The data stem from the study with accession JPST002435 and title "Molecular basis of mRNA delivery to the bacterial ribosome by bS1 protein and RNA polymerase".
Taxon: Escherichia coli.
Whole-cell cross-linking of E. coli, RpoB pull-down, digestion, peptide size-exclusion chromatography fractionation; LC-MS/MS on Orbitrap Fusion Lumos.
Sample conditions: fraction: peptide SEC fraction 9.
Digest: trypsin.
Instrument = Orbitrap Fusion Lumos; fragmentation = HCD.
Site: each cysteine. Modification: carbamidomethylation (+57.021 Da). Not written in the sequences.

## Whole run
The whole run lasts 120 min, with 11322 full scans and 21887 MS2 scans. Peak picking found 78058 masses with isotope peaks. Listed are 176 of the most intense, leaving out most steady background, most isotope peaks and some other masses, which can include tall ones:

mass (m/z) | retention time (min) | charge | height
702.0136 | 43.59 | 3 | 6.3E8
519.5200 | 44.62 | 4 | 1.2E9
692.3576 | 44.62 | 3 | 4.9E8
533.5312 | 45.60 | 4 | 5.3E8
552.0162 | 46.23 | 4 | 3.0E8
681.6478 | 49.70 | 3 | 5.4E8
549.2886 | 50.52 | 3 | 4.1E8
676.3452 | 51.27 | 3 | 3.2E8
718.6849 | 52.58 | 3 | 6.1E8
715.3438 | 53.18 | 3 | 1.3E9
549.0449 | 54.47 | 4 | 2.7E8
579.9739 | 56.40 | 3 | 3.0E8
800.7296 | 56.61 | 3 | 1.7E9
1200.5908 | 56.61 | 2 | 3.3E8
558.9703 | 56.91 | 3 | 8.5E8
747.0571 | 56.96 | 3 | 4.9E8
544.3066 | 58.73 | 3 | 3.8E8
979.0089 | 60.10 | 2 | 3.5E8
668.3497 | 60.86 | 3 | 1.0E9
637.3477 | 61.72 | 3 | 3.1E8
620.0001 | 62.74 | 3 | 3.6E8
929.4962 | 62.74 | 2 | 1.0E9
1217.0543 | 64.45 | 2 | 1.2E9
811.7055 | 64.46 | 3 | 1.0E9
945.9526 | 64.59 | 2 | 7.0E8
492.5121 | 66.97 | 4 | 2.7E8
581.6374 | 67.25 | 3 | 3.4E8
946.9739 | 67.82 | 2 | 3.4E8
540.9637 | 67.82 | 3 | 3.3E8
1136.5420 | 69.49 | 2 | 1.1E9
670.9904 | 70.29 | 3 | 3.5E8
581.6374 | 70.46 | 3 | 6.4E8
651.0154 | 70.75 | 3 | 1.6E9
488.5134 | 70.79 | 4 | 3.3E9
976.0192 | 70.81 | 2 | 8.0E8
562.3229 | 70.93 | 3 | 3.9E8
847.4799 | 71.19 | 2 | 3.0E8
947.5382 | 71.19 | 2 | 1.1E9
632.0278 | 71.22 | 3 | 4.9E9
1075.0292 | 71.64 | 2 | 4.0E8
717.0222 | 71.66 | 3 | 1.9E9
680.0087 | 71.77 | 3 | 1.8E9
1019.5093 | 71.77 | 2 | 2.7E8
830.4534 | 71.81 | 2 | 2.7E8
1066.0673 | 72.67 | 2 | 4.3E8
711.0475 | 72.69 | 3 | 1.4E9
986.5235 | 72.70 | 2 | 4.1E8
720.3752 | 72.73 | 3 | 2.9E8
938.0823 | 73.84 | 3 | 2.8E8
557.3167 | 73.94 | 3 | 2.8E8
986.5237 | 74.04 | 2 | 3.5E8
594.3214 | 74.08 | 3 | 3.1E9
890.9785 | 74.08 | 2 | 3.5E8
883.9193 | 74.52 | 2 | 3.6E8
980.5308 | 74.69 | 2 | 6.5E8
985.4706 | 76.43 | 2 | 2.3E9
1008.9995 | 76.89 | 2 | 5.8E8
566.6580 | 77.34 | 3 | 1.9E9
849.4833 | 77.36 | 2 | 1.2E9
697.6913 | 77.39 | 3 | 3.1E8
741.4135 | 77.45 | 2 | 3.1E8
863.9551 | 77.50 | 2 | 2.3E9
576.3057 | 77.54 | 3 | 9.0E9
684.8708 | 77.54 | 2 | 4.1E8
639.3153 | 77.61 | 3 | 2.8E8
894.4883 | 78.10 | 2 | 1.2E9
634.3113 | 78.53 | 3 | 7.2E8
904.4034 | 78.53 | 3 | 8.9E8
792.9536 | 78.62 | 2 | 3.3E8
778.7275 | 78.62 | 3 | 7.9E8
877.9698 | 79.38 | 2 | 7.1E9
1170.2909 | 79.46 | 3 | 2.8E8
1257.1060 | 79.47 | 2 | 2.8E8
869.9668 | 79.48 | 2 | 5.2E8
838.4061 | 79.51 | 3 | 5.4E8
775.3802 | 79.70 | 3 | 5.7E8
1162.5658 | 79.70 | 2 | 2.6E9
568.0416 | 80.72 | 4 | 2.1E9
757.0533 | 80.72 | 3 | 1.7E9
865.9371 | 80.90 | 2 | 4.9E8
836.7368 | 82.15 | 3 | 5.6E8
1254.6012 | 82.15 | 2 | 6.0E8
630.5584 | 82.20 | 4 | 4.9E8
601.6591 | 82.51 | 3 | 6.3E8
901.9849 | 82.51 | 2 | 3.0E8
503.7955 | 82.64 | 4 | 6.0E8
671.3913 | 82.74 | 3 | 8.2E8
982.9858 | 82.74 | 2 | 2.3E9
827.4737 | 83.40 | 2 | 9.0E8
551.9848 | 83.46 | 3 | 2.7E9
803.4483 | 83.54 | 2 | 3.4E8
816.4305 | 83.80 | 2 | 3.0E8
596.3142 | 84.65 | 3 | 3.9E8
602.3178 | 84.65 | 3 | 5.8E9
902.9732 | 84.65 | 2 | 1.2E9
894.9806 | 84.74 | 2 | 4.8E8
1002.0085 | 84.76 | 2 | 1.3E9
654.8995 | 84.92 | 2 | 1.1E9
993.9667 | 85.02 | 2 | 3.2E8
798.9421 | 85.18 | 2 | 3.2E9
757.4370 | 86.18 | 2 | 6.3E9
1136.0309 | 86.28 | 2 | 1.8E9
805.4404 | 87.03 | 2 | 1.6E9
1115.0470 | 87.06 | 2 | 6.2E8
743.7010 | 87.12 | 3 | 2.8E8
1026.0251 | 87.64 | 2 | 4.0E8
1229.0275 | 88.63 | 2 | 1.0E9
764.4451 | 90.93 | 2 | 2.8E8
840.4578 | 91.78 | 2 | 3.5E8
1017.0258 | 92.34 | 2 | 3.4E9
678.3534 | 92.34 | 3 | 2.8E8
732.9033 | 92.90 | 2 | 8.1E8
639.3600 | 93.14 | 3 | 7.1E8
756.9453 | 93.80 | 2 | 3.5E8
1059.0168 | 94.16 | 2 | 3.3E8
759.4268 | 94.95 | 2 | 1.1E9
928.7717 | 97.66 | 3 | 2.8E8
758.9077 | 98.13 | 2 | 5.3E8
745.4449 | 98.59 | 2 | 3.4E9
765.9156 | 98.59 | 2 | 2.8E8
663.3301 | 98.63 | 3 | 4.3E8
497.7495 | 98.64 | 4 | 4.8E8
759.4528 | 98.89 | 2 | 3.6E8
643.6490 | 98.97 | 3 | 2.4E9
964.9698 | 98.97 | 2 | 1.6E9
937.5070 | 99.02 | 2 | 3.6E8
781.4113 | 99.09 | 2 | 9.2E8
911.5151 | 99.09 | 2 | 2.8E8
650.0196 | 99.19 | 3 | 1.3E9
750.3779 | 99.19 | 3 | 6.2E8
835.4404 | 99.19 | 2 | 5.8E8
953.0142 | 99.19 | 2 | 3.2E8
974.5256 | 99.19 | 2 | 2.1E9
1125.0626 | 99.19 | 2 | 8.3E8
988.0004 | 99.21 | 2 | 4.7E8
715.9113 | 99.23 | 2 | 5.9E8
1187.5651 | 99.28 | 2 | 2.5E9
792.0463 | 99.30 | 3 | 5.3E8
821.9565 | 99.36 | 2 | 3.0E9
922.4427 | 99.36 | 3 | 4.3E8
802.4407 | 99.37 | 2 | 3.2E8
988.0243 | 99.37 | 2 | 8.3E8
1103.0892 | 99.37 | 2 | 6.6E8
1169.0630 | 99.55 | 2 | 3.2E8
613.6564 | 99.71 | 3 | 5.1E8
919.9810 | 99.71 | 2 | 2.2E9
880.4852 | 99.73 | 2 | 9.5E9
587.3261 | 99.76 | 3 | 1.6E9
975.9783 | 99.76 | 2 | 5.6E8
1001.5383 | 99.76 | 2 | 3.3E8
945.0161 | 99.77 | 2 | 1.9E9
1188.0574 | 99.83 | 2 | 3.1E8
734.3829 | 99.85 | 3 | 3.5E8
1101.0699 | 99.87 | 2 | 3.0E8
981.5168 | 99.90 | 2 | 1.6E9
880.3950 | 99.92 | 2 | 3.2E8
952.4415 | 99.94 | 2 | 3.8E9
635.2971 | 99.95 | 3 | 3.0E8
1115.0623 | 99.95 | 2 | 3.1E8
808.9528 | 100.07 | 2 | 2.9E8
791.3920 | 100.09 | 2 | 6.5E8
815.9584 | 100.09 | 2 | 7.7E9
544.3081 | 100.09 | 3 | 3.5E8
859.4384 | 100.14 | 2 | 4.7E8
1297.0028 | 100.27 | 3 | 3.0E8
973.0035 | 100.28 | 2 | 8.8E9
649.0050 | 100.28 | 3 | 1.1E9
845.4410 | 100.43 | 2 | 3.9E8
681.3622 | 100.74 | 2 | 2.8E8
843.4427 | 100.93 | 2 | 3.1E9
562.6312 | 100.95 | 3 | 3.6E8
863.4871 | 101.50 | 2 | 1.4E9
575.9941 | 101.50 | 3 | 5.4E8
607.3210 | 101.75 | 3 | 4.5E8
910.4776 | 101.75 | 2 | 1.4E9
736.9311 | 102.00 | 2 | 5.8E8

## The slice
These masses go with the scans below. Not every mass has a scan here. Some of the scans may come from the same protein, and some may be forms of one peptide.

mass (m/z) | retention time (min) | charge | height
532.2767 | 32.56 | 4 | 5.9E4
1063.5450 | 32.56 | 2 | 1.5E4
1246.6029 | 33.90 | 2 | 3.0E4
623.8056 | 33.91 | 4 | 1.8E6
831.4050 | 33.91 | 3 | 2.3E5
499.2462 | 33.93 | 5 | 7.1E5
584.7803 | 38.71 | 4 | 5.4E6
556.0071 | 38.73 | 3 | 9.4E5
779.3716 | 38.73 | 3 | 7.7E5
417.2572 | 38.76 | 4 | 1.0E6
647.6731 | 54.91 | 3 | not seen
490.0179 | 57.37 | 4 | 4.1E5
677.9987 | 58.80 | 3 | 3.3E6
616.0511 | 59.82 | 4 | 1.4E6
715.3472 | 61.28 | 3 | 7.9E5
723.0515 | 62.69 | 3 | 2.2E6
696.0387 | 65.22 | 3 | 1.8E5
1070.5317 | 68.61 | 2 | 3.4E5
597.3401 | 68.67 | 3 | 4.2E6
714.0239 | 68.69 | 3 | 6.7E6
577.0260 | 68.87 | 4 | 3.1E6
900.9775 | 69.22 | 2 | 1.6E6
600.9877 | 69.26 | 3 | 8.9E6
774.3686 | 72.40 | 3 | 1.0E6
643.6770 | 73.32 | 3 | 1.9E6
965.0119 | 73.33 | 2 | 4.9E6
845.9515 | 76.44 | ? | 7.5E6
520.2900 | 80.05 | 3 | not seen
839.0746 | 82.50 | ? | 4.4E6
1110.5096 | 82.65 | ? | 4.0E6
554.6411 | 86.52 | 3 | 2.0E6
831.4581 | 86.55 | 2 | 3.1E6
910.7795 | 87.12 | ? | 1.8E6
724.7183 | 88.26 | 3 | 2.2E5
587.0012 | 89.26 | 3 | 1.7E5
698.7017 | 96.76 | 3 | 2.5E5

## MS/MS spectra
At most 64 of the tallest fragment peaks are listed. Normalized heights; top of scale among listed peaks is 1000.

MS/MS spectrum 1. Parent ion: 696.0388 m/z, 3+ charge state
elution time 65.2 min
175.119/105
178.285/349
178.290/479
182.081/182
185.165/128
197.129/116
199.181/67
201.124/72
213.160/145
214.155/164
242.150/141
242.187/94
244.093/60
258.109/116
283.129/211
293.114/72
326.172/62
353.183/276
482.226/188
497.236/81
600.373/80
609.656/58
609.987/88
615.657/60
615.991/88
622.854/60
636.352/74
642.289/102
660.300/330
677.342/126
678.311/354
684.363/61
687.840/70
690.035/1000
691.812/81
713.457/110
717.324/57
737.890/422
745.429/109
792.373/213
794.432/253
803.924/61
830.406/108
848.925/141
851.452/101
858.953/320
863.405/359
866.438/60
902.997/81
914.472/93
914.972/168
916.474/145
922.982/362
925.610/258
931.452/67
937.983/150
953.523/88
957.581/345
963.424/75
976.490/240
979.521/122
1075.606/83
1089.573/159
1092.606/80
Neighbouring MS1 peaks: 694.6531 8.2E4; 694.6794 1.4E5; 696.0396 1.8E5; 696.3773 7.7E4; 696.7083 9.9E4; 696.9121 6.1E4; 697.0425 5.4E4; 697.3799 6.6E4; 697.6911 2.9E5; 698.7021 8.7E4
Likeliest peptide: QIQEINTGILIAN(deam)GADMKR
Confidence: very high, 99%
Next best: none found
Peak labels:
175.119 → y1
677.342 → y6
792.373 → y7
863.405 → y8
976.490 → y9
1089.573 → y10
737.890 → y14^2
794.432 → y15^2
858.953 → y16^2
922.982 → y17^2
615.657 → y17^3
979.521 → y18^2
242.150 → b2
914.472 → y17-NH3^2
353.183 → b3-NH3
482.226 → b4-NH3
866.438 → b8-H2O
1092.606 → b10-H2O
214.155 → a2
690.035 → p-H2O^3
244.093 → int(AN(deam)G)
258.109 → int(QE)
615.991 → y17^3+i
914.972 → y17-NH3^2+i

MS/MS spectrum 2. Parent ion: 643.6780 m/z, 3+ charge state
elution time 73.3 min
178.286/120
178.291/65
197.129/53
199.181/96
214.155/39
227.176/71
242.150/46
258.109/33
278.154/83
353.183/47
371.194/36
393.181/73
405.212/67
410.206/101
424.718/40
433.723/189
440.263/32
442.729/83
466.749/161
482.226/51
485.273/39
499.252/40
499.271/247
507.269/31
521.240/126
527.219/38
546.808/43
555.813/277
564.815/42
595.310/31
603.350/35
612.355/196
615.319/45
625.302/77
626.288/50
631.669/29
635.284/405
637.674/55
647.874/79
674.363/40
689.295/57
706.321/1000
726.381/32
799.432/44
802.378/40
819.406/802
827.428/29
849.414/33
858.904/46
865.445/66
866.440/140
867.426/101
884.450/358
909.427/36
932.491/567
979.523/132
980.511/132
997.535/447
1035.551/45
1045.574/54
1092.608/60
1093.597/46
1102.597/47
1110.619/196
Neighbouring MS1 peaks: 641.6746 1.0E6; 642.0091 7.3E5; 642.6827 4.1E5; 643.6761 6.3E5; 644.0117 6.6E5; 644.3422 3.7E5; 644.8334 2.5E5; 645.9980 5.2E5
Against scan 1, the neutral mass is about 157.08 Da lighter. Shared peaks include that scan's b2. Shifted by that mass: scan 1's y7 to 635.284 (y6 here), y8 to 706.321 (y7 here), y9 to 819.406 (y8 here), y10 to 932.491 (y9 here).
Likeliest peptide: QIQEINTGILIANGADMK
Confidence: very high, 99%
Next best: none found
Peak labels:
278.154 → y2
393.181 → y3
521.240 → y5
635.284 → y6
706.321 → y7
819.406 → y8
410.206 → y8^2
932.491 → y9
466.749 → y9^2
1045.574 → y10
1102.597 → y11
242.150 → b2
499.252 → b4
726.381 → b6
827.428 → b7
884.450 → b8
997.535 → b9
1110.619 → b10
689.295 → y7-NH3
802.378 → y8-NH3
353.183 → b3-NH3
482.226 → b4-NH3
595.310 → b5-NH3
866.440 → b8-H2O
867.426 → b8-NH3
979.523 → b9-H2O
980.511 → b9-NH3
1092.608 → b10-H2O
1093.597 → b10-NH3
214.155 → a2
799.432 → a7
637.674 → p-H2O^3
199.181 → int(IL-CO)
227.176 → int(IL)
258.109 → int(QE)
371.194 → int(IQE)

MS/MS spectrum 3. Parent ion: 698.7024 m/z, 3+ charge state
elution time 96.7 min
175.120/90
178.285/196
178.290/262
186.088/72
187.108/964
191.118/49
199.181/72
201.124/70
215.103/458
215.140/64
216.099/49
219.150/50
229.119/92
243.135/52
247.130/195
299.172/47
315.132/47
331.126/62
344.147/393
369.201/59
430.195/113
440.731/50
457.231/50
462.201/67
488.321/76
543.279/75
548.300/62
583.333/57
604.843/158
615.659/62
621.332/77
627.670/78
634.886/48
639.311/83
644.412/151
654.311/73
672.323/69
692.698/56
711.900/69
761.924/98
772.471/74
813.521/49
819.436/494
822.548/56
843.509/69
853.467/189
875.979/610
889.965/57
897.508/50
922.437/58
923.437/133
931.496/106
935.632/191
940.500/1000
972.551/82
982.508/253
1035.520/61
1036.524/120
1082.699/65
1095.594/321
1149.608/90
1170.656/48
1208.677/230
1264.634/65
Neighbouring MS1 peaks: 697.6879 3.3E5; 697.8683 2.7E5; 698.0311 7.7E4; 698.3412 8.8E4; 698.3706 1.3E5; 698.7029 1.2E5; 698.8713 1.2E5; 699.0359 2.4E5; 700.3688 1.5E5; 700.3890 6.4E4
Likeliest peptide: DVEIDTNVIIEGNVTLGHR
Confidence: very high, 99%
Next best: none found
Peak labels:
175.120 → y1
369.201 → y3
583.333 → y5
853.467 → y8
982.508 → y9
1095.594 → y10
548.300 → y10^2
1208.677 → y11
604.843 → y11^2
761.924 → y14^2
819.436 → y15^2
875.979 → y16^2
940.500 → y17^2
215.103 → b2
344.147 → b3
457.231 → b4
931.496 → y17-H2O^2
187.108 → a2
692.698 → p-H2O^3
201.124 → int(VT)
215.140 → int(TL)
216.099 → int(TN)
229.119 → int(VE)
243.135 → int(EI)
331.126 → int(DTN)
430.195 → int(DTNV)
Further peaks fit a co-eluting peptide: NANPEILQQLEAQGVSILR (3+, m/z 698.39): b2 186.088, y4 488.321, b6 639.311, y6 644.412, y7 772.471, y8 843.509, y9 972.551

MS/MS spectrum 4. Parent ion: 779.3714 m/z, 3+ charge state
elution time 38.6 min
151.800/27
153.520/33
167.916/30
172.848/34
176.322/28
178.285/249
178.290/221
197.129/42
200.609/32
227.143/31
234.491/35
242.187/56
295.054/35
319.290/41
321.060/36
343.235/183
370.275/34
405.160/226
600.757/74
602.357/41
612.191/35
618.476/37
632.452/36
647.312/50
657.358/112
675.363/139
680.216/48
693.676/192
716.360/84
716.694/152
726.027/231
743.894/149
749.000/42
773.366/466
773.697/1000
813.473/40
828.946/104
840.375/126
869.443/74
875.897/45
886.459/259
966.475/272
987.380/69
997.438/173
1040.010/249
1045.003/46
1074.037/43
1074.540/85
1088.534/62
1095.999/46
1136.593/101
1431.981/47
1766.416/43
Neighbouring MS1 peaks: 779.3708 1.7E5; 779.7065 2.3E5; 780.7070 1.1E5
Likeliest peptide: CPFCDVAHGRPVAPDANEPVK
Confidence: very high, 99%
Next best: none found
Peak labels:
343.235 → y3
657.358 → y6
869.443 → y8
1136.593 → y11
675.363 → y13^2
743.894 → y14^2
828.946 → y16^2
886.459 → y17^2
966.475 → y18^2
1040.010 → y19^2
693.676 → y19^3
1088.534 → y20^2
726.027 → y20^3
405.160 → b3
680.216 → b5
987.380 → b8
600.757 → b10^2
840.375 → b15^2
875.897 → b16^2
997.438 → b18^2
773.366 → p-H2O^3
773.697 → p-NH3^3
197.129 → int(PV)

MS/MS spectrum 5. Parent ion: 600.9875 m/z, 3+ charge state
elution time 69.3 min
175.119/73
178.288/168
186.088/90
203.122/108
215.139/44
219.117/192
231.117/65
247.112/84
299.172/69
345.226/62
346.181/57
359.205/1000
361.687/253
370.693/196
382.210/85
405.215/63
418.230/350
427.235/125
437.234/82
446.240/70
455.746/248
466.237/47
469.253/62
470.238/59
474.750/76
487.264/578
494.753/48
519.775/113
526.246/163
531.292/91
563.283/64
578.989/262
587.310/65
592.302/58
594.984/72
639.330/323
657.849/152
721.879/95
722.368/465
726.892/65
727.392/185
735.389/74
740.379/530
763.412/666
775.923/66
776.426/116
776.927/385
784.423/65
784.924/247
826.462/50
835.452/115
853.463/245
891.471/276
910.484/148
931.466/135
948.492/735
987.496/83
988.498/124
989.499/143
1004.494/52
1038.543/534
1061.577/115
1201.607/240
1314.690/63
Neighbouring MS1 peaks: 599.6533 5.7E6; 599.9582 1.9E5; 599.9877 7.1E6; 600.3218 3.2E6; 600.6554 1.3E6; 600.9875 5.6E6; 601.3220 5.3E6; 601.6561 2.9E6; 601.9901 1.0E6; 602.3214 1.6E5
Likeliest peptide: HGVTMLTLGQYLQPSR
Confidence: very high, 99%
Next best: none found
Peak labels:
175.119 → y1
359.205 → y3
487.264 → y4
763.412 → y6
382.210 → y6^2
891.471 → y7
446.240 → y7^2
948.492 → y8
474.750 → y8^2
1061.577 → y9
531.292 → y9^2
526.246 → b5
639.330 → b6
740.379 → b7
370.693 → b7^2
853.463 → b8
427.235 → b8^2
910.484 → b9
455.746 → b9^2
1038.543 → b10
519.775 → b10^2
1201.607 → b11
1314.690 → b12
657.849 → b12^2
721.879 → b13^2
469.253 → y4-H2O
470.238 → y4-NH3
437.234 → y7-H2O^2
931.466 → y8-NH3
466.237 → y8-NH3^2
722.368 → b7-H2O
361.687 → b7-H2O^2
835.452 → b8-H2O
418.230 → b8-H2O^2
592.302 → b11-H2O^2
594.984 → p-H2O^3
186.088 → int(GQ)
215.139 → int(LT)
299.172 → int(LGQ)
346.181 → int(TML)
405.215 → int(QYL)

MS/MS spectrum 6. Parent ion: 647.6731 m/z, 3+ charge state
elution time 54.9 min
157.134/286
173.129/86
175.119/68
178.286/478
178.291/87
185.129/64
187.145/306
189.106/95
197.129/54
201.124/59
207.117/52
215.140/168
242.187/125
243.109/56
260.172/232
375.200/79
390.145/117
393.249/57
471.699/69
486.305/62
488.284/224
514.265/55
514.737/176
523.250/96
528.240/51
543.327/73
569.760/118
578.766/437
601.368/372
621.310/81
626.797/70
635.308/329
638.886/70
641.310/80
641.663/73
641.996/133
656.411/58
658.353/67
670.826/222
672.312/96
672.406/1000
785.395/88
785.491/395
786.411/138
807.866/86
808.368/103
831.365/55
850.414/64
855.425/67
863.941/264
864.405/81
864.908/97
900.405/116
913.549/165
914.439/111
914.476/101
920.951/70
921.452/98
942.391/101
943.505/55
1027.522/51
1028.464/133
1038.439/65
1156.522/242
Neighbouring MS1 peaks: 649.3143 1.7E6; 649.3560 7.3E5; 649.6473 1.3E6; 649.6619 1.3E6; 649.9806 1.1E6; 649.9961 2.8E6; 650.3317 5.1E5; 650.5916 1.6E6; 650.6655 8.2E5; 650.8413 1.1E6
Likeliest peptide: TLPHYCQQQIAIID(me)AR
Confidence: low, 50%
Next best: TLPHYCQQQIAIIDAR(me) [very low, 30%]
These differ only in where the modification sits.
Peak labels, assuming the first:
175.119 → y1
375.200 → y3
488.284 → y4
601.368 → y5
672.406 → y6
785.491 → y7
393.249 → y7^2
913.549 → y8
863.941 → y14^2
215.140 → b2
900.405 → b7
1028.464 → b8
514.737 → b8^2
1156.522 → b9
578.766 → b9^2
635.308 → b10^2
670.826 → b11^2
855.425 → y14-NH3^2
197.129 → b2-H2O
569.760 → b9-H2O^2
626.797 → b10-NH3^2
187.145 → a2
641.996 → p-NH3^3
157.134 → int(IA-CO)
185.129 → int(IA)

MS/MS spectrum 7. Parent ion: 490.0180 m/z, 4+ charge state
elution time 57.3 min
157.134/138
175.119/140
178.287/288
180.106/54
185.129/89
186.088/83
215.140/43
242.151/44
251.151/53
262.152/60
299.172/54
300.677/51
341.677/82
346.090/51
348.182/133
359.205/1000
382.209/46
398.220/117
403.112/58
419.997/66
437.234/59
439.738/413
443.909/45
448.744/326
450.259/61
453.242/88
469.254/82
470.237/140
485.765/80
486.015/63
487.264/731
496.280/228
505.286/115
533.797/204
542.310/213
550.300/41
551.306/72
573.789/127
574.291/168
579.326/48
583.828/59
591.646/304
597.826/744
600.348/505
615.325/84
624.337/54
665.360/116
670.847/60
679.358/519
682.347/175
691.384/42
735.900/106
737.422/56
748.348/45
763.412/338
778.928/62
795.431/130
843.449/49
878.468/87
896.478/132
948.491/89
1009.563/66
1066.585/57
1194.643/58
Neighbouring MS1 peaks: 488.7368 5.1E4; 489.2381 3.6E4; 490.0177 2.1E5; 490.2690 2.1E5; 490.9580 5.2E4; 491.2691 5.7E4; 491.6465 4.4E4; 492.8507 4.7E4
Relative to scan 5, this peptide measures about 156.10 Da heavier. Shared peaks include scan 5's y1, y3, y4, y6, y6^2 and y8. Shifted by that mass, divided by the ion's charge: that scan's b5 to 682.347 (b6 here), b6 to 795.431 (b7 here), b7 to 896.478 (b8 here), b7^2 to 448.744 (b8^2 here), b8 to 1009.563 (b9 here).
Likeliest peptide: RHGVTMLTLGQYLQPSR
Confidence: very high, 99%
Next best: none found
Peak labels:
175.119 → y1
262.152 → y2
359.205 → y3
180.106 → y3^2
487.264 → y4
600.348 → y5
300.677 → y5^2
763.412 → y6
382.209 → y6^2
948.491 → y8
450.259 → b4
551.306 → b5
682.347 → b6
341.677 → b6^2
795.431 → b7
398.220 → b7^2
896.478 → b8
448.744 → b8^2
1009.563 → b9
505.286 → b9^2
1066.585 → b10
533.797 → b10^2
1194.643 → b11
597.826 → b11^2
679.358 → b12^2
453.242 → b12^3
735.900 → b13^2
469.254 → y4-H2O
470.237 → y4-NH3
437.234 → y7-H2O^2
878.468 → b8-H2O
439.738 → b8-H2O^2
496.280 → b9-H2O^2
670.847 → b12-NH3^2
485.765 → p-NH3^4
186.088 → int(GQ)
215.140 → int(LT)
242.151 → int(LQ)
299.172 → int(LGQ)
486.015 → p-NH3^4+i

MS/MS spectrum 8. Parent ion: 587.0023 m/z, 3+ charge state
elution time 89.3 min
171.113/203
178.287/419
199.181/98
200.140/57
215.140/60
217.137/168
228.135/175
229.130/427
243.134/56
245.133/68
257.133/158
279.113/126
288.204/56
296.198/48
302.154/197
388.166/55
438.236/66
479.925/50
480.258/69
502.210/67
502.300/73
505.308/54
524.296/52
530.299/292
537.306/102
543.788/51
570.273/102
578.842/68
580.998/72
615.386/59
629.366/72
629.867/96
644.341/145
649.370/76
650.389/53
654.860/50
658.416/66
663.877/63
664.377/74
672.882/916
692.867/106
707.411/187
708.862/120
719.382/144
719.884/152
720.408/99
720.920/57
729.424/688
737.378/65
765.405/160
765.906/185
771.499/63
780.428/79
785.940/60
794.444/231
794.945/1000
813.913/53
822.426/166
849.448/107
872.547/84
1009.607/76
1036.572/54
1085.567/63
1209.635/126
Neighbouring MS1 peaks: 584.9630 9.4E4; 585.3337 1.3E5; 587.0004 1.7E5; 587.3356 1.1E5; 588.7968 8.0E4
Likeliest peptide: GLMISTFHTLGLDIIK
Confidence: very high, 99%
Next best: none found
Peak labels:
658.416 → y6
771.499 → y7
872.547 → y8
1009.607 → y9
505.308 → y9^2
578.842 → y10^2
629.366 → y11^2
672.882 → y12^2
729.424 → y13^2
794.945 → y14^2
530.299 → y14^3
171.113 → b2
302.154 → b3
663.877 → y12-H2O^2
785.940 → y14-H2O^2
580.998 → p-H2O^3
215.140 → int(TL)
217.137 → int(LM-CO)
245.133 → int(LM)
629.867 → y11^2+i
664.377 → y12-H2O^2+i

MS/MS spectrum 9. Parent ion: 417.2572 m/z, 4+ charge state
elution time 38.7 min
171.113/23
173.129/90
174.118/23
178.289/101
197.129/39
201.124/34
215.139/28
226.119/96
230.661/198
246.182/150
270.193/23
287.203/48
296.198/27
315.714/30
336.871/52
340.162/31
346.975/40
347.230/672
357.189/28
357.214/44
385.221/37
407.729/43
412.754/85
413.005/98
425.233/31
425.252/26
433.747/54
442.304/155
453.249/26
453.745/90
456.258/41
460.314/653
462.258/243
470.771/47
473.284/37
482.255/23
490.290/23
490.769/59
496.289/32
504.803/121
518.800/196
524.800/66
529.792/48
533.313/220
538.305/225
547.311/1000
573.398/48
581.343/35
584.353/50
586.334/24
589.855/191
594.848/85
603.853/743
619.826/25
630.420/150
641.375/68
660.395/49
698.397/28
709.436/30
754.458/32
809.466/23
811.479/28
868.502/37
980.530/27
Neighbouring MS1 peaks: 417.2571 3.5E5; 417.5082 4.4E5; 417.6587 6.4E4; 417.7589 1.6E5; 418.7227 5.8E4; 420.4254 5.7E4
Likeliest peptide: LRDAKPQGGIGLLTVK
Confidence: very high, 99%
Next best: none found
Peak labels:
246.182 → y2
347.230 → y3
174.118 → y3^2
460.314 → y4
230.661 → y4^2
573.398 → y5
287.203 → y5^2
630.420 → y6
315.714 → y6^2
270.193 → b2
385.221 → b3
456.258 → b4
584.353 → b5
809.466 → b7
433.747 → b8^2
462.258 → b9^2
518.800 → b10^2
547.311 → b11^2
603.853 → b12^2
660.395 → b13^2
442.304 → y4-H2O
425.233 → b8-NH3^2
453.249 → b9-H2O^2
453.745 → b9-NH3^2
538.305 → b11-H2O^2
594.848 → b12-H2O^2
412.754 → p-H2O^4
413.005 → p-NH3^4
171.113 → int(GI)
173.129 → int(TV-CO)
197.129 → int(LT-H2O)
201.124 → int(TV)
215.139 → int(LT)
226.119 → int(PQ)
340.162 → int(PQGG)
425.252 → int(AKPQ)

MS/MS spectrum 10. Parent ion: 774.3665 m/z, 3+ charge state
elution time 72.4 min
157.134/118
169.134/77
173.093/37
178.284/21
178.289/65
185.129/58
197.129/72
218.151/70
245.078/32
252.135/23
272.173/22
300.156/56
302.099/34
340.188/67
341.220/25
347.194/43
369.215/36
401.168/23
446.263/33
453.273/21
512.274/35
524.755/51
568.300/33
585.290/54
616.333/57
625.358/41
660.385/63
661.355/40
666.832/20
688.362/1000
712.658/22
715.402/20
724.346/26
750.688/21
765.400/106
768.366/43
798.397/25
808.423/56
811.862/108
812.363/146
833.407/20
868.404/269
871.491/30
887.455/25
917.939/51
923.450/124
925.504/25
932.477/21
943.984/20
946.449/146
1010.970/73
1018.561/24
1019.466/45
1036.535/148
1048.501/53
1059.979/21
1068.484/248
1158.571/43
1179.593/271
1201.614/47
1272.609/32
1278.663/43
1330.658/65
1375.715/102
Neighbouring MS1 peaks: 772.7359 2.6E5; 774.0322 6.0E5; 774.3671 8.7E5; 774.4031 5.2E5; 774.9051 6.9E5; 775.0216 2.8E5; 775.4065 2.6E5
Likeliest peptide: ALDEGVICDM(ox)FEGHAPYKPR
Confidence: high, 90%
Next best: none found
Peak labels:
272.173 → y2
660.385 → y5
925.504 → y8
1201.614 → y10
812.363 → y13^2
750.688 → y19^3
185.129 → b2
300.156 → b3
585.290 → b6
1036.535 → y9-H2O
1059.979 → y18-H2O^2
157.134 → a2
768.366 → p-H2O^3

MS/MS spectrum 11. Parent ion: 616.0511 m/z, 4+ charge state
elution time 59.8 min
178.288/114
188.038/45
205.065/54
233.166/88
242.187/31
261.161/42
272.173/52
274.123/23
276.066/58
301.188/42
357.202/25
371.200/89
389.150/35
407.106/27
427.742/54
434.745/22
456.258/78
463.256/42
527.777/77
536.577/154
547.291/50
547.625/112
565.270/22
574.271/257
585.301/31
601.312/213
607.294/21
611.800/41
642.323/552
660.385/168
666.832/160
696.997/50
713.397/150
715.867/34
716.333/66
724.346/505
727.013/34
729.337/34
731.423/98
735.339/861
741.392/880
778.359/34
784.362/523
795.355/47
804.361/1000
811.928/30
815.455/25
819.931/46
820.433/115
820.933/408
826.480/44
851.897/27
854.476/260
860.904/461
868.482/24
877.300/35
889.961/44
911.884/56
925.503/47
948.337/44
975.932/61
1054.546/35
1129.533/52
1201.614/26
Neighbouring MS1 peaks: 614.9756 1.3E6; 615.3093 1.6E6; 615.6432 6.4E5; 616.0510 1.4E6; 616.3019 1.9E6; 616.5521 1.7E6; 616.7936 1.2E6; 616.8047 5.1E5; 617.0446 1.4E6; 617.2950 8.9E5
Compared with scan 10, the neutral mass is about 140.10 Da heavier. Shared peaks include that scan's y2, y5, y8 and y10.
Likeliest peptide: RALDEGVICDMFEGHAPYKPR
Confidence: very high, 99%
Next best: none found
Peak labels:
272.173 → y2
660.385 → y5
731.423 → y6
868.482 → y7
434.745 → y7^2
925.503 → y8
463.256 → y8^2
1054.546 → y9
527.777 → y9^2
1201.614 → y10
601.312 → y10^2
666.832 → y11^2
724.346 → y12^2
804.361 → y13^2
536.577 → y13^3
860.904 → y14^2
574.271 → y14^3
607.294 → y15^3
456.258 → b4
585.301 → b5
642.323 → b6
741.392 → b7
371.200 → b7^2
854.476 → b8
427.742 → b8^2
1129.533 → b10
565.270 → b10^2
795.355 → y13-H2O^2
851.897 → y14-H2O^2
713.397 → a7
826.480 → a8
611.800 → p-NH3^4
274.123 → int(IC)
276.066 → int(CD)
389.150 → int(ICD)
407.106 → int(CDM)

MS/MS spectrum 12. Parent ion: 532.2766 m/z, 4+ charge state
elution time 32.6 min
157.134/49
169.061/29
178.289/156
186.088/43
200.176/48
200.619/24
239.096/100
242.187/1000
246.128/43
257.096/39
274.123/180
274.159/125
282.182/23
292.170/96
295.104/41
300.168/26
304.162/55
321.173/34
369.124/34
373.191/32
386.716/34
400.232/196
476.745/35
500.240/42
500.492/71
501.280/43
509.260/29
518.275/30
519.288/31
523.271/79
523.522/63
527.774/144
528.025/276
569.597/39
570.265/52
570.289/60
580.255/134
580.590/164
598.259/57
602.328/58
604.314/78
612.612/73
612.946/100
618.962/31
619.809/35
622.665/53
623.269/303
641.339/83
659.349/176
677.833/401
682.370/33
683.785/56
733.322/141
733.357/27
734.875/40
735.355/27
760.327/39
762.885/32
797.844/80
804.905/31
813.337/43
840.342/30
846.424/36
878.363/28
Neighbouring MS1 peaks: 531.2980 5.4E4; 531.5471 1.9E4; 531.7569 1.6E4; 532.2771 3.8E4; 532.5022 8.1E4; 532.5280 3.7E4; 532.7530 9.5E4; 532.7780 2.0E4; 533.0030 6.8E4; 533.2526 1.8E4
Likeliest peptide: RAMLHAQSGISSDIGTTPGAR
Confidence: high, 90%
Next best: none found
Peak labels:
400.232 → y4
200.619 → y4^2
501.280 → y5
602.328 → y6
659.349 → y7
476.745 → b9^2
677.833 → b13^2
762.885 → b15^2
641.339 → y7-H2O
321.173 → y7-H2O^2
527.774 → p-H2O^4
528.025 → p-NH3^4

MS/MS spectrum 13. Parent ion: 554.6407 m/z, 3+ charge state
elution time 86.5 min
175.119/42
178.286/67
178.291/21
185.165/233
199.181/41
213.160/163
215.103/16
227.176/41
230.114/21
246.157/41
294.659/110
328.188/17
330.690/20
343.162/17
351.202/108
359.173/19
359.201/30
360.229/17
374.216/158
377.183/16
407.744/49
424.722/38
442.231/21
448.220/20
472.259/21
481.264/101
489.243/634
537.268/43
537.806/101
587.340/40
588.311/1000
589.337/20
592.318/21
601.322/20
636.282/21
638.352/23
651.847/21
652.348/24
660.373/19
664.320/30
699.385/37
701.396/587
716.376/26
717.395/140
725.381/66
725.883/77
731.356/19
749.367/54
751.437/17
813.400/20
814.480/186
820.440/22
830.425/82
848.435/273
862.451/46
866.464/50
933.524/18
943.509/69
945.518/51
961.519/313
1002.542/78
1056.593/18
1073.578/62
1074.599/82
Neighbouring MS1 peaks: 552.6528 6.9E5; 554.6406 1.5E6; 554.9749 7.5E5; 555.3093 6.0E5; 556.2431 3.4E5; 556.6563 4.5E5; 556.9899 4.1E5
Likeliest peptide: VLFTQAGMLLVDQAR
Confidence: very high, 99%
Next best: none found
Peak labels:
175.119 → y1
246.157 → y2
374.216 → y3
489.243 → y4
588.311 → y5
294.659 → y5^2
701.396 → y6
351.202 → y6^2
814.480 → y7
407.744 → y7^2
945.518 → y8
1002.542 → y9
1073.578 → y10
601.322 → y11^2
651.847 → y12^2
725.381 → y13^2
213.160 → b2
360.229 → b3
589.337 → b5
660.373 → b6
717.395 → b7
848.435 → b8
961.519 → b9
1074.599 → b10
592.318 → y11-H2O^2
716.376 → y13-H2O^2
699.385 → b7-H2O
830.425 → b8-H2O
943.509 → b9-H2O
1056.593 → b10-H2O
185.165 → a2
820.440 → a8
933.524 → a9
199.181 → int(LL-CO)
215.103 → int(VD)
227.176 → int(LL)
230.114 → int(TQ)
328.188 → int(LVD)
343.162 → int(VDQ)
359.173 → int(FTQ-H2O)
377.183 → int(FTQ)
448.220 → int(FTQA)
652.348 → y12^2+i
725.883 → y13^2+i

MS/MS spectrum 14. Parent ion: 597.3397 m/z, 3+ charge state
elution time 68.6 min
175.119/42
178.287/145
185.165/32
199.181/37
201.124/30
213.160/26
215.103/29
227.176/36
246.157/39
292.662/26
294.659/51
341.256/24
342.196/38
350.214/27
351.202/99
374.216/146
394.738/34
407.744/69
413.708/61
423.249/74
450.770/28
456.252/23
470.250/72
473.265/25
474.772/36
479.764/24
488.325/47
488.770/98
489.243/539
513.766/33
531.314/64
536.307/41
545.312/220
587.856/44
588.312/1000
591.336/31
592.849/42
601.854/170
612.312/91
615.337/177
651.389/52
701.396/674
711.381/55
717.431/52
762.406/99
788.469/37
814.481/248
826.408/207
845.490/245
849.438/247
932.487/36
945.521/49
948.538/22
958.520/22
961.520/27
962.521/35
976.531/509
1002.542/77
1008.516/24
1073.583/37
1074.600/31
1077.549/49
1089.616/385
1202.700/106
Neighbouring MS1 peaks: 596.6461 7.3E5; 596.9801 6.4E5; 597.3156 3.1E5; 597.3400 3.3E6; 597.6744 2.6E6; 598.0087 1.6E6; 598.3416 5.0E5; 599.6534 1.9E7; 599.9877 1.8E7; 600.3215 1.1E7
Compared with scan 13, the neutral mass is about 128.10 Da heavier. Recurring here: scan 13's y5^2, y6, y6^2, y7, y7^2, y8, y9 and y10. Shifted by that mass: that scan's b2 to 341.256 (b3 here), b3 to 488.325 (b4 here), b5 to 717.431 (b6 here), b6 to 788.469 (b7 here), b7 to 845.490 (b8 here).
Likeliest peptide: KVLFTQAGMLLVDQAR
Confidence: very high, 99%
Next best: none found
Peak labels:
175.119 → y1
246.157 → y2
374.216 → y3
489.243 → y4
588.312 → y5
294.659 → y5^2
701.396 → y6
351.202 → y6^2
814.481 → y7
407.744 → y7^2
945.521 → y8
473.265 → y8^2
1002.542 → y9
1073.583 → y10
341.256 → b3
488.325 → b4
717.431 → b6
788.469 → b7
394.738 → b7^2
845.490 → b8
423.249 → b8^2
976.531 → b9
488.770 → b9^2
1089.616 → b10
545.312 → b10^2
1202.700 → b11
601.854 → b11^2
651.389 → b12^2
342.196 → y6-H2O^2
350.214 → b6-H2O^2
958.520 → b9-H2O
479.764 → b9-H2O^2
536.307 → b10-H2O^2
592.849 → b11-H2O^2
948.538 → a9
591.336 → p-H2O^3
185.165 → int(VL-CO)
199.181 → int(LL-CO)
213.160 → int(VL)
215.103 → int(VD)
227.176 → int(LL)
Further peaks fit a co-eluting peptide: GDRSPVVDISFPEIEK (3+, m/z 596.65): b6 612.312, y5 615.337, b7 711.381, y6 762.406, b8 826.408, y7 849.438, y8 962.521, y9 1077.549

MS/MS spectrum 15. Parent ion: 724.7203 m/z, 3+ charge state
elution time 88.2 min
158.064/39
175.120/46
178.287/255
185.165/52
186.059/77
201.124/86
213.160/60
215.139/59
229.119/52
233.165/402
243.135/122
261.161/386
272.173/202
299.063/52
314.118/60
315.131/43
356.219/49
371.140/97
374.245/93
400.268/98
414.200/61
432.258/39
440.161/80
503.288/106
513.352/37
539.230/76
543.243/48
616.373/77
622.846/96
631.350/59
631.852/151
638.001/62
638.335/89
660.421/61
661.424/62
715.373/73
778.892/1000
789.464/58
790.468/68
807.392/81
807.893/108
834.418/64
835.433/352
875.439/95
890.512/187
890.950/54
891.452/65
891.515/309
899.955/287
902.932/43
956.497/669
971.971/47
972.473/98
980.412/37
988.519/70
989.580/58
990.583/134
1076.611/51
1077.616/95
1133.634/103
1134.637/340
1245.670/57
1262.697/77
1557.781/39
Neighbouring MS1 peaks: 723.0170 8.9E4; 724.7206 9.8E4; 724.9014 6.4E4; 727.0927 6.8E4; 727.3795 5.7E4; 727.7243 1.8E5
Likeliest peptide: FLLELPQDDLIWEQERK
Confidence: very high, 99%
Next best: none found
Peak labels:
432.258 → y3
875.439 → y6
988.519 → y7
778.892 → y12^2
835.433 → y13^2
899.955 → y14^2
638.001 → y15^3
261.161 → b2
374.245 → b3
503.288 → b4
616.373 → b5
890.950 → y14-H2O^2
233.165 → a2
201.124 → int(DL-CO)
215.139 → int(LE-CO)
229.119 → int(DL)
243.135 → int(LE)
356.219 → int(LLE)
638.335 → y15^3+i
891.452 → y14-H2O^2+i

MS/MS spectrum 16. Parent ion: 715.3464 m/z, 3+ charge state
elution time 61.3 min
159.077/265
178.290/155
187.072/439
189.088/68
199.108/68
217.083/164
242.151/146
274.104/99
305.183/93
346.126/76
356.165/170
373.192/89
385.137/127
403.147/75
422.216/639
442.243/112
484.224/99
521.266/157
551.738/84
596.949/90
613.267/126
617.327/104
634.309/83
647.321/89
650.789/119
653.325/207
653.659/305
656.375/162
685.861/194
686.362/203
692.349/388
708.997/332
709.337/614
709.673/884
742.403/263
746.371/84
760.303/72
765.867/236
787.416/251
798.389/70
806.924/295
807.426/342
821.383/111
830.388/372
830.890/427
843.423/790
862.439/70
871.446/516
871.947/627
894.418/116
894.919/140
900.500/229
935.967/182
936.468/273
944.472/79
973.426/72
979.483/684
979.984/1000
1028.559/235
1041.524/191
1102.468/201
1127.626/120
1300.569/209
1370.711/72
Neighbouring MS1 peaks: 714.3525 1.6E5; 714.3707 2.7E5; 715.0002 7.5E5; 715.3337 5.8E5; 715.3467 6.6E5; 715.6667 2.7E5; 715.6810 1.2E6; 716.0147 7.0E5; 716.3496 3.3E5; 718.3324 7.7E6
Likeliest peptide: GESEEELDQVQLMTLHASK
Confidence: very high, 99%
Next best: none found
Peak labels:
305.183 → y3
442.243 → y4
656.375 → y6
787.416 → y7
900.500 → y8
1028.559 → y9
1127.626 → y10
1370.711 → y12
685.861 → y12^2
742.403 → y13^2
806.924 → y14^2
871.446 → y15^2
935.967 → y16^2
979.483 → y17^2
653.325 → y17^3
187.072 → b2
274.104 → b3
403.147 → b4
862.439 → y15-H2O^2
385.137 → b4-H2O
159.077 → a2
709.337 → p-H2O^3
709.673 → p-NH3^3
346.126 → int(ESE)
373.192 → int(QLM)
653.659 → y17^3+i
686.362 → y12^2+i
807.426 → y14^2+i
871.947 → y15^2+i
936.468 → y16^2+i
979.984 → y17^2+i

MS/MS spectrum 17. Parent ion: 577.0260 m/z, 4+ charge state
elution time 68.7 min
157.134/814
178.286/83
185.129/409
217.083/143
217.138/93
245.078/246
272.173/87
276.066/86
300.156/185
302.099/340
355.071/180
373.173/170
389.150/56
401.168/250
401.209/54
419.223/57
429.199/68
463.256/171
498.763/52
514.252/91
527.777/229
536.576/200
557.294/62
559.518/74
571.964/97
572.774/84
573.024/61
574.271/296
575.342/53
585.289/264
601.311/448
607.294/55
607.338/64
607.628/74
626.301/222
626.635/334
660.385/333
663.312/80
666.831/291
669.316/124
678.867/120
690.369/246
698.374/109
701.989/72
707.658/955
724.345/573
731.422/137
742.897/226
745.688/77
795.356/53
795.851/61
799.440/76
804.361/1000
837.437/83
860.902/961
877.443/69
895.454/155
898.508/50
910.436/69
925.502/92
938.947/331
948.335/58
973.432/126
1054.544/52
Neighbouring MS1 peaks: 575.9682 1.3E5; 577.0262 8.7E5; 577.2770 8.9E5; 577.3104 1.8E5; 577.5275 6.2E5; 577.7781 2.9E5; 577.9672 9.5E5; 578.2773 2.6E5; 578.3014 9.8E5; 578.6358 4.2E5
Relative to scan 10, the neutral mass is about 16.00 Da lighter. Shared peaks include scan 10's b2, b3, b6, y2, y5 and y8. Moved by the same mass, divided by the ion's charge: scan 10's y13^2 to 804.361.
Likeliest peptide: ALDEGVICDMFEGHAPYKPR
Confidence: very high, 99%
Next best: none found
Peak labels:
272.173 → y2
660.385 → y5
731.422 → y6
925.502 → y8
463.256 → y8^2
1054.544 → y9
527.777 → y9^2
601.311 → y10^2
401.209 → y10^3
666.831 → y11^2
724.345 → y12^2
804.361 → y13^2
536.576 → y13^3
860.902 → y14^2
574.271 → y14^3
910.436 → y15^2
607.294 → y15^3
938.947 → y16^2
626.301 → y16^3
669.316 → y17^3
707.658 → y18^3
185.129 → b2
300.156 → b3
429.199 → b4
585.289 → b6
698.374 → b7
973.432 → b9
795.356 → y13-H2O^2
795.851 → y13-NH3^2
157.134 → a2
557.294 → a6
572.774 → p-NH3^4
217.083 → int(DE-CO)
245.078 → int(DE)
276.066 → int(CD)
302.099 → int(DEG)
389.150 → int(ICD)
401.168 → int(DEGV)
573.024 → p-NH3^4+i
607.628 → y15^3+i
626.635 → y16^3+i

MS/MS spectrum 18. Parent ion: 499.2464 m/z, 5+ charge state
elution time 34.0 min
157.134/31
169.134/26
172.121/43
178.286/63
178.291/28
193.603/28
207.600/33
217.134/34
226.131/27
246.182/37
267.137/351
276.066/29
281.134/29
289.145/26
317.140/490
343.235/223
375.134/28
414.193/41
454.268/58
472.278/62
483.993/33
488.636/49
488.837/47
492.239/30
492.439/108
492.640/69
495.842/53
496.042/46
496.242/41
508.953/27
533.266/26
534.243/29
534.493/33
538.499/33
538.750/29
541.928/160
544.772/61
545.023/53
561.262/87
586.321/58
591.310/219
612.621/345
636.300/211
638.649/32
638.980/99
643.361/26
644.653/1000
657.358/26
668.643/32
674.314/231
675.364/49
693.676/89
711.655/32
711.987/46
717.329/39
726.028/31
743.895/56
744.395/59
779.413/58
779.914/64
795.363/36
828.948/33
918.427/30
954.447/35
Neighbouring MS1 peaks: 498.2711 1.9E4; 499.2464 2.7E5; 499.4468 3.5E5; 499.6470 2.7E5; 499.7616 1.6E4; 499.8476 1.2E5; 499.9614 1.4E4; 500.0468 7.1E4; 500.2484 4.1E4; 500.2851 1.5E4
Relative to scan 4, this peptide measures about 156.10 Da heavier. Recurring here: that scan's y3, y6, y13^2, y14^2, y16^2, y19^3 and y20^3. Shifted by that mass, divided by the ion's charge: scan 4's b3 to 561.262 (b4 here), b15^2 to 918.427 (b16^2 here).
Likeliest peptide: RCPFCDVAHGRPVAPDANEPVK
Confidence: very high, 99%
Next best: none found
Peak labels:
246.182 → y2
343.235 → y3
172.121 → y3^2
472.278 → y4
586.321 → y5
657.358 → y6
675.364 → y13^2
743.895 → y14^2
779.413 → y15^2
828.948 → y16^2
591.310 → y17^3
644.653 → y18^3
693.676 → y19^3
726.028 → y20^3
317.140 → b2
414.193 → b3
207.600 → b3^2
561.262 → b4
281.134 → b4^2
541.928 → b14^3
918.427 → b16^2
612.621 → b16^3
636.300 → b17^3
674.314 → b18^3
717.329 → b19^3
454.268 → y4-H2O
289.145 → a2
533.266 → a4
495.842 → p-NH3^5
276.066 → int(CD)
375.134 → int(CDV)
496.042 → p-NH3^5+i
496.242 → p-NH3^5+2i
744.395 → y14^2+i
779.914 → y15^2+i

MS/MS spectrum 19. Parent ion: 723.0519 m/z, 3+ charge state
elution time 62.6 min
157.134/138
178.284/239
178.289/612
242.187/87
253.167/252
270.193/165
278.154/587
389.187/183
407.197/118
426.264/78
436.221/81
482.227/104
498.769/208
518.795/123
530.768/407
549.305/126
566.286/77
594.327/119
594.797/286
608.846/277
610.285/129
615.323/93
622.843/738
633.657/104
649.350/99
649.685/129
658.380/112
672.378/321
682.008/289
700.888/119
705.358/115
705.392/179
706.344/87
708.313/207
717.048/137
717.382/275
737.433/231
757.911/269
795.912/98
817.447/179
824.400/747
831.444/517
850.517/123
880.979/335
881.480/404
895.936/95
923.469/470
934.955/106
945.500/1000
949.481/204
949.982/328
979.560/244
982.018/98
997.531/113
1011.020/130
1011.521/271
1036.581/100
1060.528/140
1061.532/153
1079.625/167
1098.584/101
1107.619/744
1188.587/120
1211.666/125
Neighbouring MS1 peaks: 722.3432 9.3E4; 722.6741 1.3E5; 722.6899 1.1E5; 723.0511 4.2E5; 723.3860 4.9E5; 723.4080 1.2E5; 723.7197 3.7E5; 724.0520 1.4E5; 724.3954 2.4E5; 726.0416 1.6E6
Likeliest peptide: LRPGAELLEGAHVGNFVEMK
Confidence: very high, 99%
Next best: none found
Peak labels:
278.154 → y2
407.197 → y3
824.400 → y7
923.469 → y8
1060.528 → y9
530.768 → y9^2
566.286 → y10^2
1188.587 → y11
594.797 → y11^2
949.481 → y18^2
270.193 → b2
737.433 → b7
850.517 → b8
979.560 → b9
1036.581 → b10
518.795 → b10^2
1107.619 → b11
622.843 → b12^2
672.378 → b13^2
700.888 → b14^2
757.911 → b15^2
831.444 → b16^2
880.979 → b17^2
945.500 → b18^2
1011.020 → b19^2
389.187 → y3-H2O
253.167 → b2-NH3
1079.625 → a11
717.048 → p-H2O^3
717.382 → p-NH3^3
881.480 → b17^2+i
949.982 → y18^2+i
1011.521 → b19^2+i
1061.532 → y9+i

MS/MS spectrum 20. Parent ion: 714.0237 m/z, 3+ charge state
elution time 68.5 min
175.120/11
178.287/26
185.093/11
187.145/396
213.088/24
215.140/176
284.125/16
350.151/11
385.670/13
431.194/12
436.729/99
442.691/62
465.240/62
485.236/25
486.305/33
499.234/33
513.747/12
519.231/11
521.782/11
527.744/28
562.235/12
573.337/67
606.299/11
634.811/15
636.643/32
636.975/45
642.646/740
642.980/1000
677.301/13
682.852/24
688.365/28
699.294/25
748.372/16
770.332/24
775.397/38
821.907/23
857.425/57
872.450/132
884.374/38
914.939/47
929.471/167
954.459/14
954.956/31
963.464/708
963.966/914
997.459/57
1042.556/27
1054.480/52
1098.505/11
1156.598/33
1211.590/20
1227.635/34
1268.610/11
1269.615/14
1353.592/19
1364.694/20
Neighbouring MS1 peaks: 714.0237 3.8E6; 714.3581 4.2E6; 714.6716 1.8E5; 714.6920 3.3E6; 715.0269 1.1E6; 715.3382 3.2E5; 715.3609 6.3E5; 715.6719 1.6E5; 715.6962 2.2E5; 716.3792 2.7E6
Likeliest peptide: TLPDAFMHANIGPSDSPITR
Confidence: very high, 99%
Next best: none found
Peak labels:
175.120 → y1
486.305 → y4
573.337 → y5
688.365 → y6
775.397 → y7
872.450 → y8
436.729 → y8^2
929.471 → y9
465.240 → y9^2
1042.556 → y10
521.782 → y10^2
1156.598 → y11
1227.635 → y12
1364.694 → y13
682.852 → y13^2
748.372 → y14^2
821.907 → y15^2
857.425 → y16^2
914.939 → y17^2
963.464 → y18^2
642.646 → y18^3
215.140 → b2
1098.505 → b10
1211.590 → b11
606.299 → b11^2
1268.610 → b12
634.811 → b12^2
954.459 → y18-H2O^2
954.956 → y18-NH3^2
187.145 → a2
185.093 → int(PS)
213.088 → int(PD)
284.125 → int(PDA)
431.194 → int(PDAF)
562.235 → int(PDAFM)
699.294 → int(PDAFMH)
642.980 → y18^3+i
963.966 → y18^2+i
1269.615 → b12+i

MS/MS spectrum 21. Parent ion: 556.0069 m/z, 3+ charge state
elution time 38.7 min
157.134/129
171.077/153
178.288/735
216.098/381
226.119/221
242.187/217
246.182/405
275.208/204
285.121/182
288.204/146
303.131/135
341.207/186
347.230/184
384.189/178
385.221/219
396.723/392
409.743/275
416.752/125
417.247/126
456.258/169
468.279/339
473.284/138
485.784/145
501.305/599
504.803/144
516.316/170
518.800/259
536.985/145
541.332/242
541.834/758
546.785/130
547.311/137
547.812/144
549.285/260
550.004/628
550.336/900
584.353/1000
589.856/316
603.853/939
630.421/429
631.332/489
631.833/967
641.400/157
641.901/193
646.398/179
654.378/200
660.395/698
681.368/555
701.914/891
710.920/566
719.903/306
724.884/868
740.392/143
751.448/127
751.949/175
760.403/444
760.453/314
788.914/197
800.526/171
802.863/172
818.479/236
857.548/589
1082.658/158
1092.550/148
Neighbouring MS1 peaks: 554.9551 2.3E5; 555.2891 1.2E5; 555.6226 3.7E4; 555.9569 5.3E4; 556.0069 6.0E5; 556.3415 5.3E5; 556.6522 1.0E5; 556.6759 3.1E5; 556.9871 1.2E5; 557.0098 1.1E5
The same neutral mass as scan 9, in a different charge state and at about the same time. Recurring here: that scan's b5, b10^2, b11^2, b12^2, b13^2, y2, y3 and y6.
Likeliest peptide: LRDAKPQGGIGLLTVK
Confidence: very high, 99%
Next best: none found
Peak labels:
246.182 → y2
347.230 → y3
630.421 → y6
800.526 → y8
857.548 → y9
1082.658 → y11
541.834 → y11^2
641.400 → y13^2
385.221 → b3
456.258 → b4
584.353 → b5
341.207 → b6^2
518.800 → b10^2
547.311 → b11^2
603.853 → b12^2
660.395 → b13^2
710.920 → b14^2
760.453 → b15^2
396.723 → b7-NH3^2
701.914 → b14-H2O^2
751.448 → b15-H2O^2
550.004 → p-H2O^3
550.336 → p-NH3^3
226.119 → int(PQ)
547.812 → b11^2+i
641.901 → y13^2+i
751.949 → b15-H2O^2+i

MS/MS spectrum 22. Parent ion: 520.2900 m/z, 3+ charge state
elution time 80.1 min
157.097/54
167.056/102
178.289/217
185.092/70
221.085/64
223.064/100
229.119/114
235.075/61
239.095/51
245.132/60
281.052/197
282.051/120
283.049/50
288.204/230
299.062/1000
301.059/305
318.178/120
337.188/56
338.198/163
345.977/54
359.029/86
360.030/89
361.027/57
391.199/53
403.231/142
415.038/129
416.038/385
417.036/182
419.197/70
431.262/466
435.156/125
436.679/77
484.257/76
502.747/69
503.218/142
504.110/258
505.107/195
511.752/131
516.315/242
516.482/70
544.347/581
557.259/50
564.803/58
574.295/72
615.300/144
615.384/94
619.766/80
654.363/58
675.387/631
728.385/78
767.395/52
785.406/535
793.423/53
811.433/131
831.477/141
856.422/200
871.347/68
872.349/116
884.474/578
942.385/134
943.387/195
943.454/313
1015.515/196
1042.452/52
Likeliest peptide: KLEDELGVMLLE(me)R
Confidence: high, 85%
Next best: none found
Peak labels:
318.178 → y2
431.262 → y3
544.347 → y4
675.387 → y5
338.198 → y5^2
831.477 → y7
615.300 → b5
728.385 → b6
785.406 → b7
884.474 → b8
1015.515 → b9
564.803 → b10^2
767.395 → b7-H2O

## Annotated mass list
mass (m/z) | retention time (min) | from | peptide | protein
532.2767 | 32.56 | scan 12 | RAMLHAQSGISSDIGTTPGAR | yjjI
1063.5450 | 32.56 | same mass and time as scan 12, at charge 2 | RAMLHAQSGISSDIGTTPGAR | yjjI
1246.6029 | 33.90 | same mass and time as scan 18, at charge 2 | RCPFCDVAHGRPVAPDANEPVK | lipA
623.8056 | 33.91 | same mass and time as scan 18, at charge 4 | RCPFCDVAHGRPVAPDANEPVK | lipA
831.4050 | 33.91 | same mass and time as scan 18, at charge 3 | RCPFCDVAHGRPVAPDANEPVK | lipA
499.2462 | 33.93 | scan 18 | RCPFCDVAHGRPVAPDANEPVK | lipA
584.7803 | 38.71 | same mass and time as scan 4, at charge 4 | CPFCDVAHGRPVAPDANEPVK | lipA
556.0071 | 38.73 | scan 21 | LRDAKPQGGIGLLTVK | glmU
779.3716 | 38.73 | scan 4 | CPFCDVAHGRPVAPDANEPVK | lipA
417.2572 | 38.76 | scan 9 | LRDAKPQGGIGLLTVK | glmU
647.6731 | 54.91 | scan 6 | TLPHYCQQQIAIID(me)AR (uncertain) | yjjI, if the peptide is right
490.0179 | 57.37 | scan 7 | RHGVTMLTLGQYLQPSR | lipA
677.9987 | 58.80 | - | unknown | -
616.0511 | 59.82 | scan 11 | RALDEGVICDMFEGHAPYKPR | yjjI
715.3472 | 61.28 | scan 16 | GESEEELDQVQLMTLHASK | rep
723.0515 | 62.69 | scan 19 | LRPGAELLEGAHVGNFVEMK | glmU
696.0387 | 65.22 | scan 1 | QIQEINTGILIAN(deam)GADMKR | glmU
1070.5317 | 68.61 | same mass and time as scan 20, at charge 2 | TLPDAFMHANIGPSDSPITR | yjjI
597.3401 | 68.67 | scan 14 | KVLFTQAGMLLVDQAR | oxyR
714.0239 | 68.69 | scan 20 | TLPDAFMHANIGPSDSPITR | yjjI
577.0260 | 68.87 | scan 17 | ALDEGVICDMFEGHAPYKPR | yjjI
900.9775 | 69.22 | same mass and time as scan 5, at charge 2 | HGVTMLTLGQYLQPSR | lipA
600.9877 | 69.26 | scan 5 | HGVTMLTLGQYLQPSR | lipA
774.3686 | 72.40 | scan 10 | ALDEGVICDM(ox)FEGHAPYKPR | yjjI
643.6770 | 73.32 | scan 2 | QIQEINTGILIANGADMK | glmU
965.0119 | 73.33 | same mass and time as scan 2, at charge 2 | QIQEINTGILIANGADMK | glmU
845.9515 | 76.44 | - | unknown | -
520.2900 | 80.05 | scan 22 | KLEDELGVMLLE(me)R | oxyR
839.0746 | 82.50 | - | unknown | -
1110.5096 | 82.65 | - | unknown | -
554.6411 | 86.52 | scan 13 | VLFTQAGMLLVDQAR | oxyR
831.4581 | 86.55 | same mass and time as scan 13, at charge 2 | VLFTQAGMLLVDQAR | oxyR
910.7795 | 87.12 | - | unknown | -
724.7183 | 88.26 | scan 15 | FLLELPQDDLIWEQERK | rep
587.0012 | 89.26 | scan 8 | GLMISTFHTLGLDIIK | rep
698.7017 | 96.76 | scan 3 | DVEIDTNVIIEGNVTLGHR | glmU

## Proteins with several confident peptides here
- Scans 1, 2, 3, 9, 19 and 21: 5 peptides of Bifunctional protein GlmU (glmU, P0ACC8). These scans cover residues 117-132, 164-182, 271-289 and 332-351 of its 456 residues.
- Scans 4, 5, 7 and 18: 4 peptides of Lipoyl synthase (lipA, P60718). These scans cover residues 97-118 and 254-270 of its 321 residues.
- Scans 8, 15 and 16: 3 peptides of ATP-dependent DNA helicase Rep (rep, P09980). These scans cover residues 78-93, 543-561 and 629-645 of its 673 residues.
- Scans 10, 11, 12, 17 and 20: 4 peptides of Uncharacterized protein YjjI (yjjI, P37342). These scans cover residues 50-70, 152-171 and 372-392 of its 516 residues. Scan 6 may belong here too.
- Scans 13, 14 and 22: 3 peptides of Hydrogen peroxide-inducible genes activator (oxyR, P0ACQ6). These scans cover residues 38-50 and 54-69 of its 305 residues.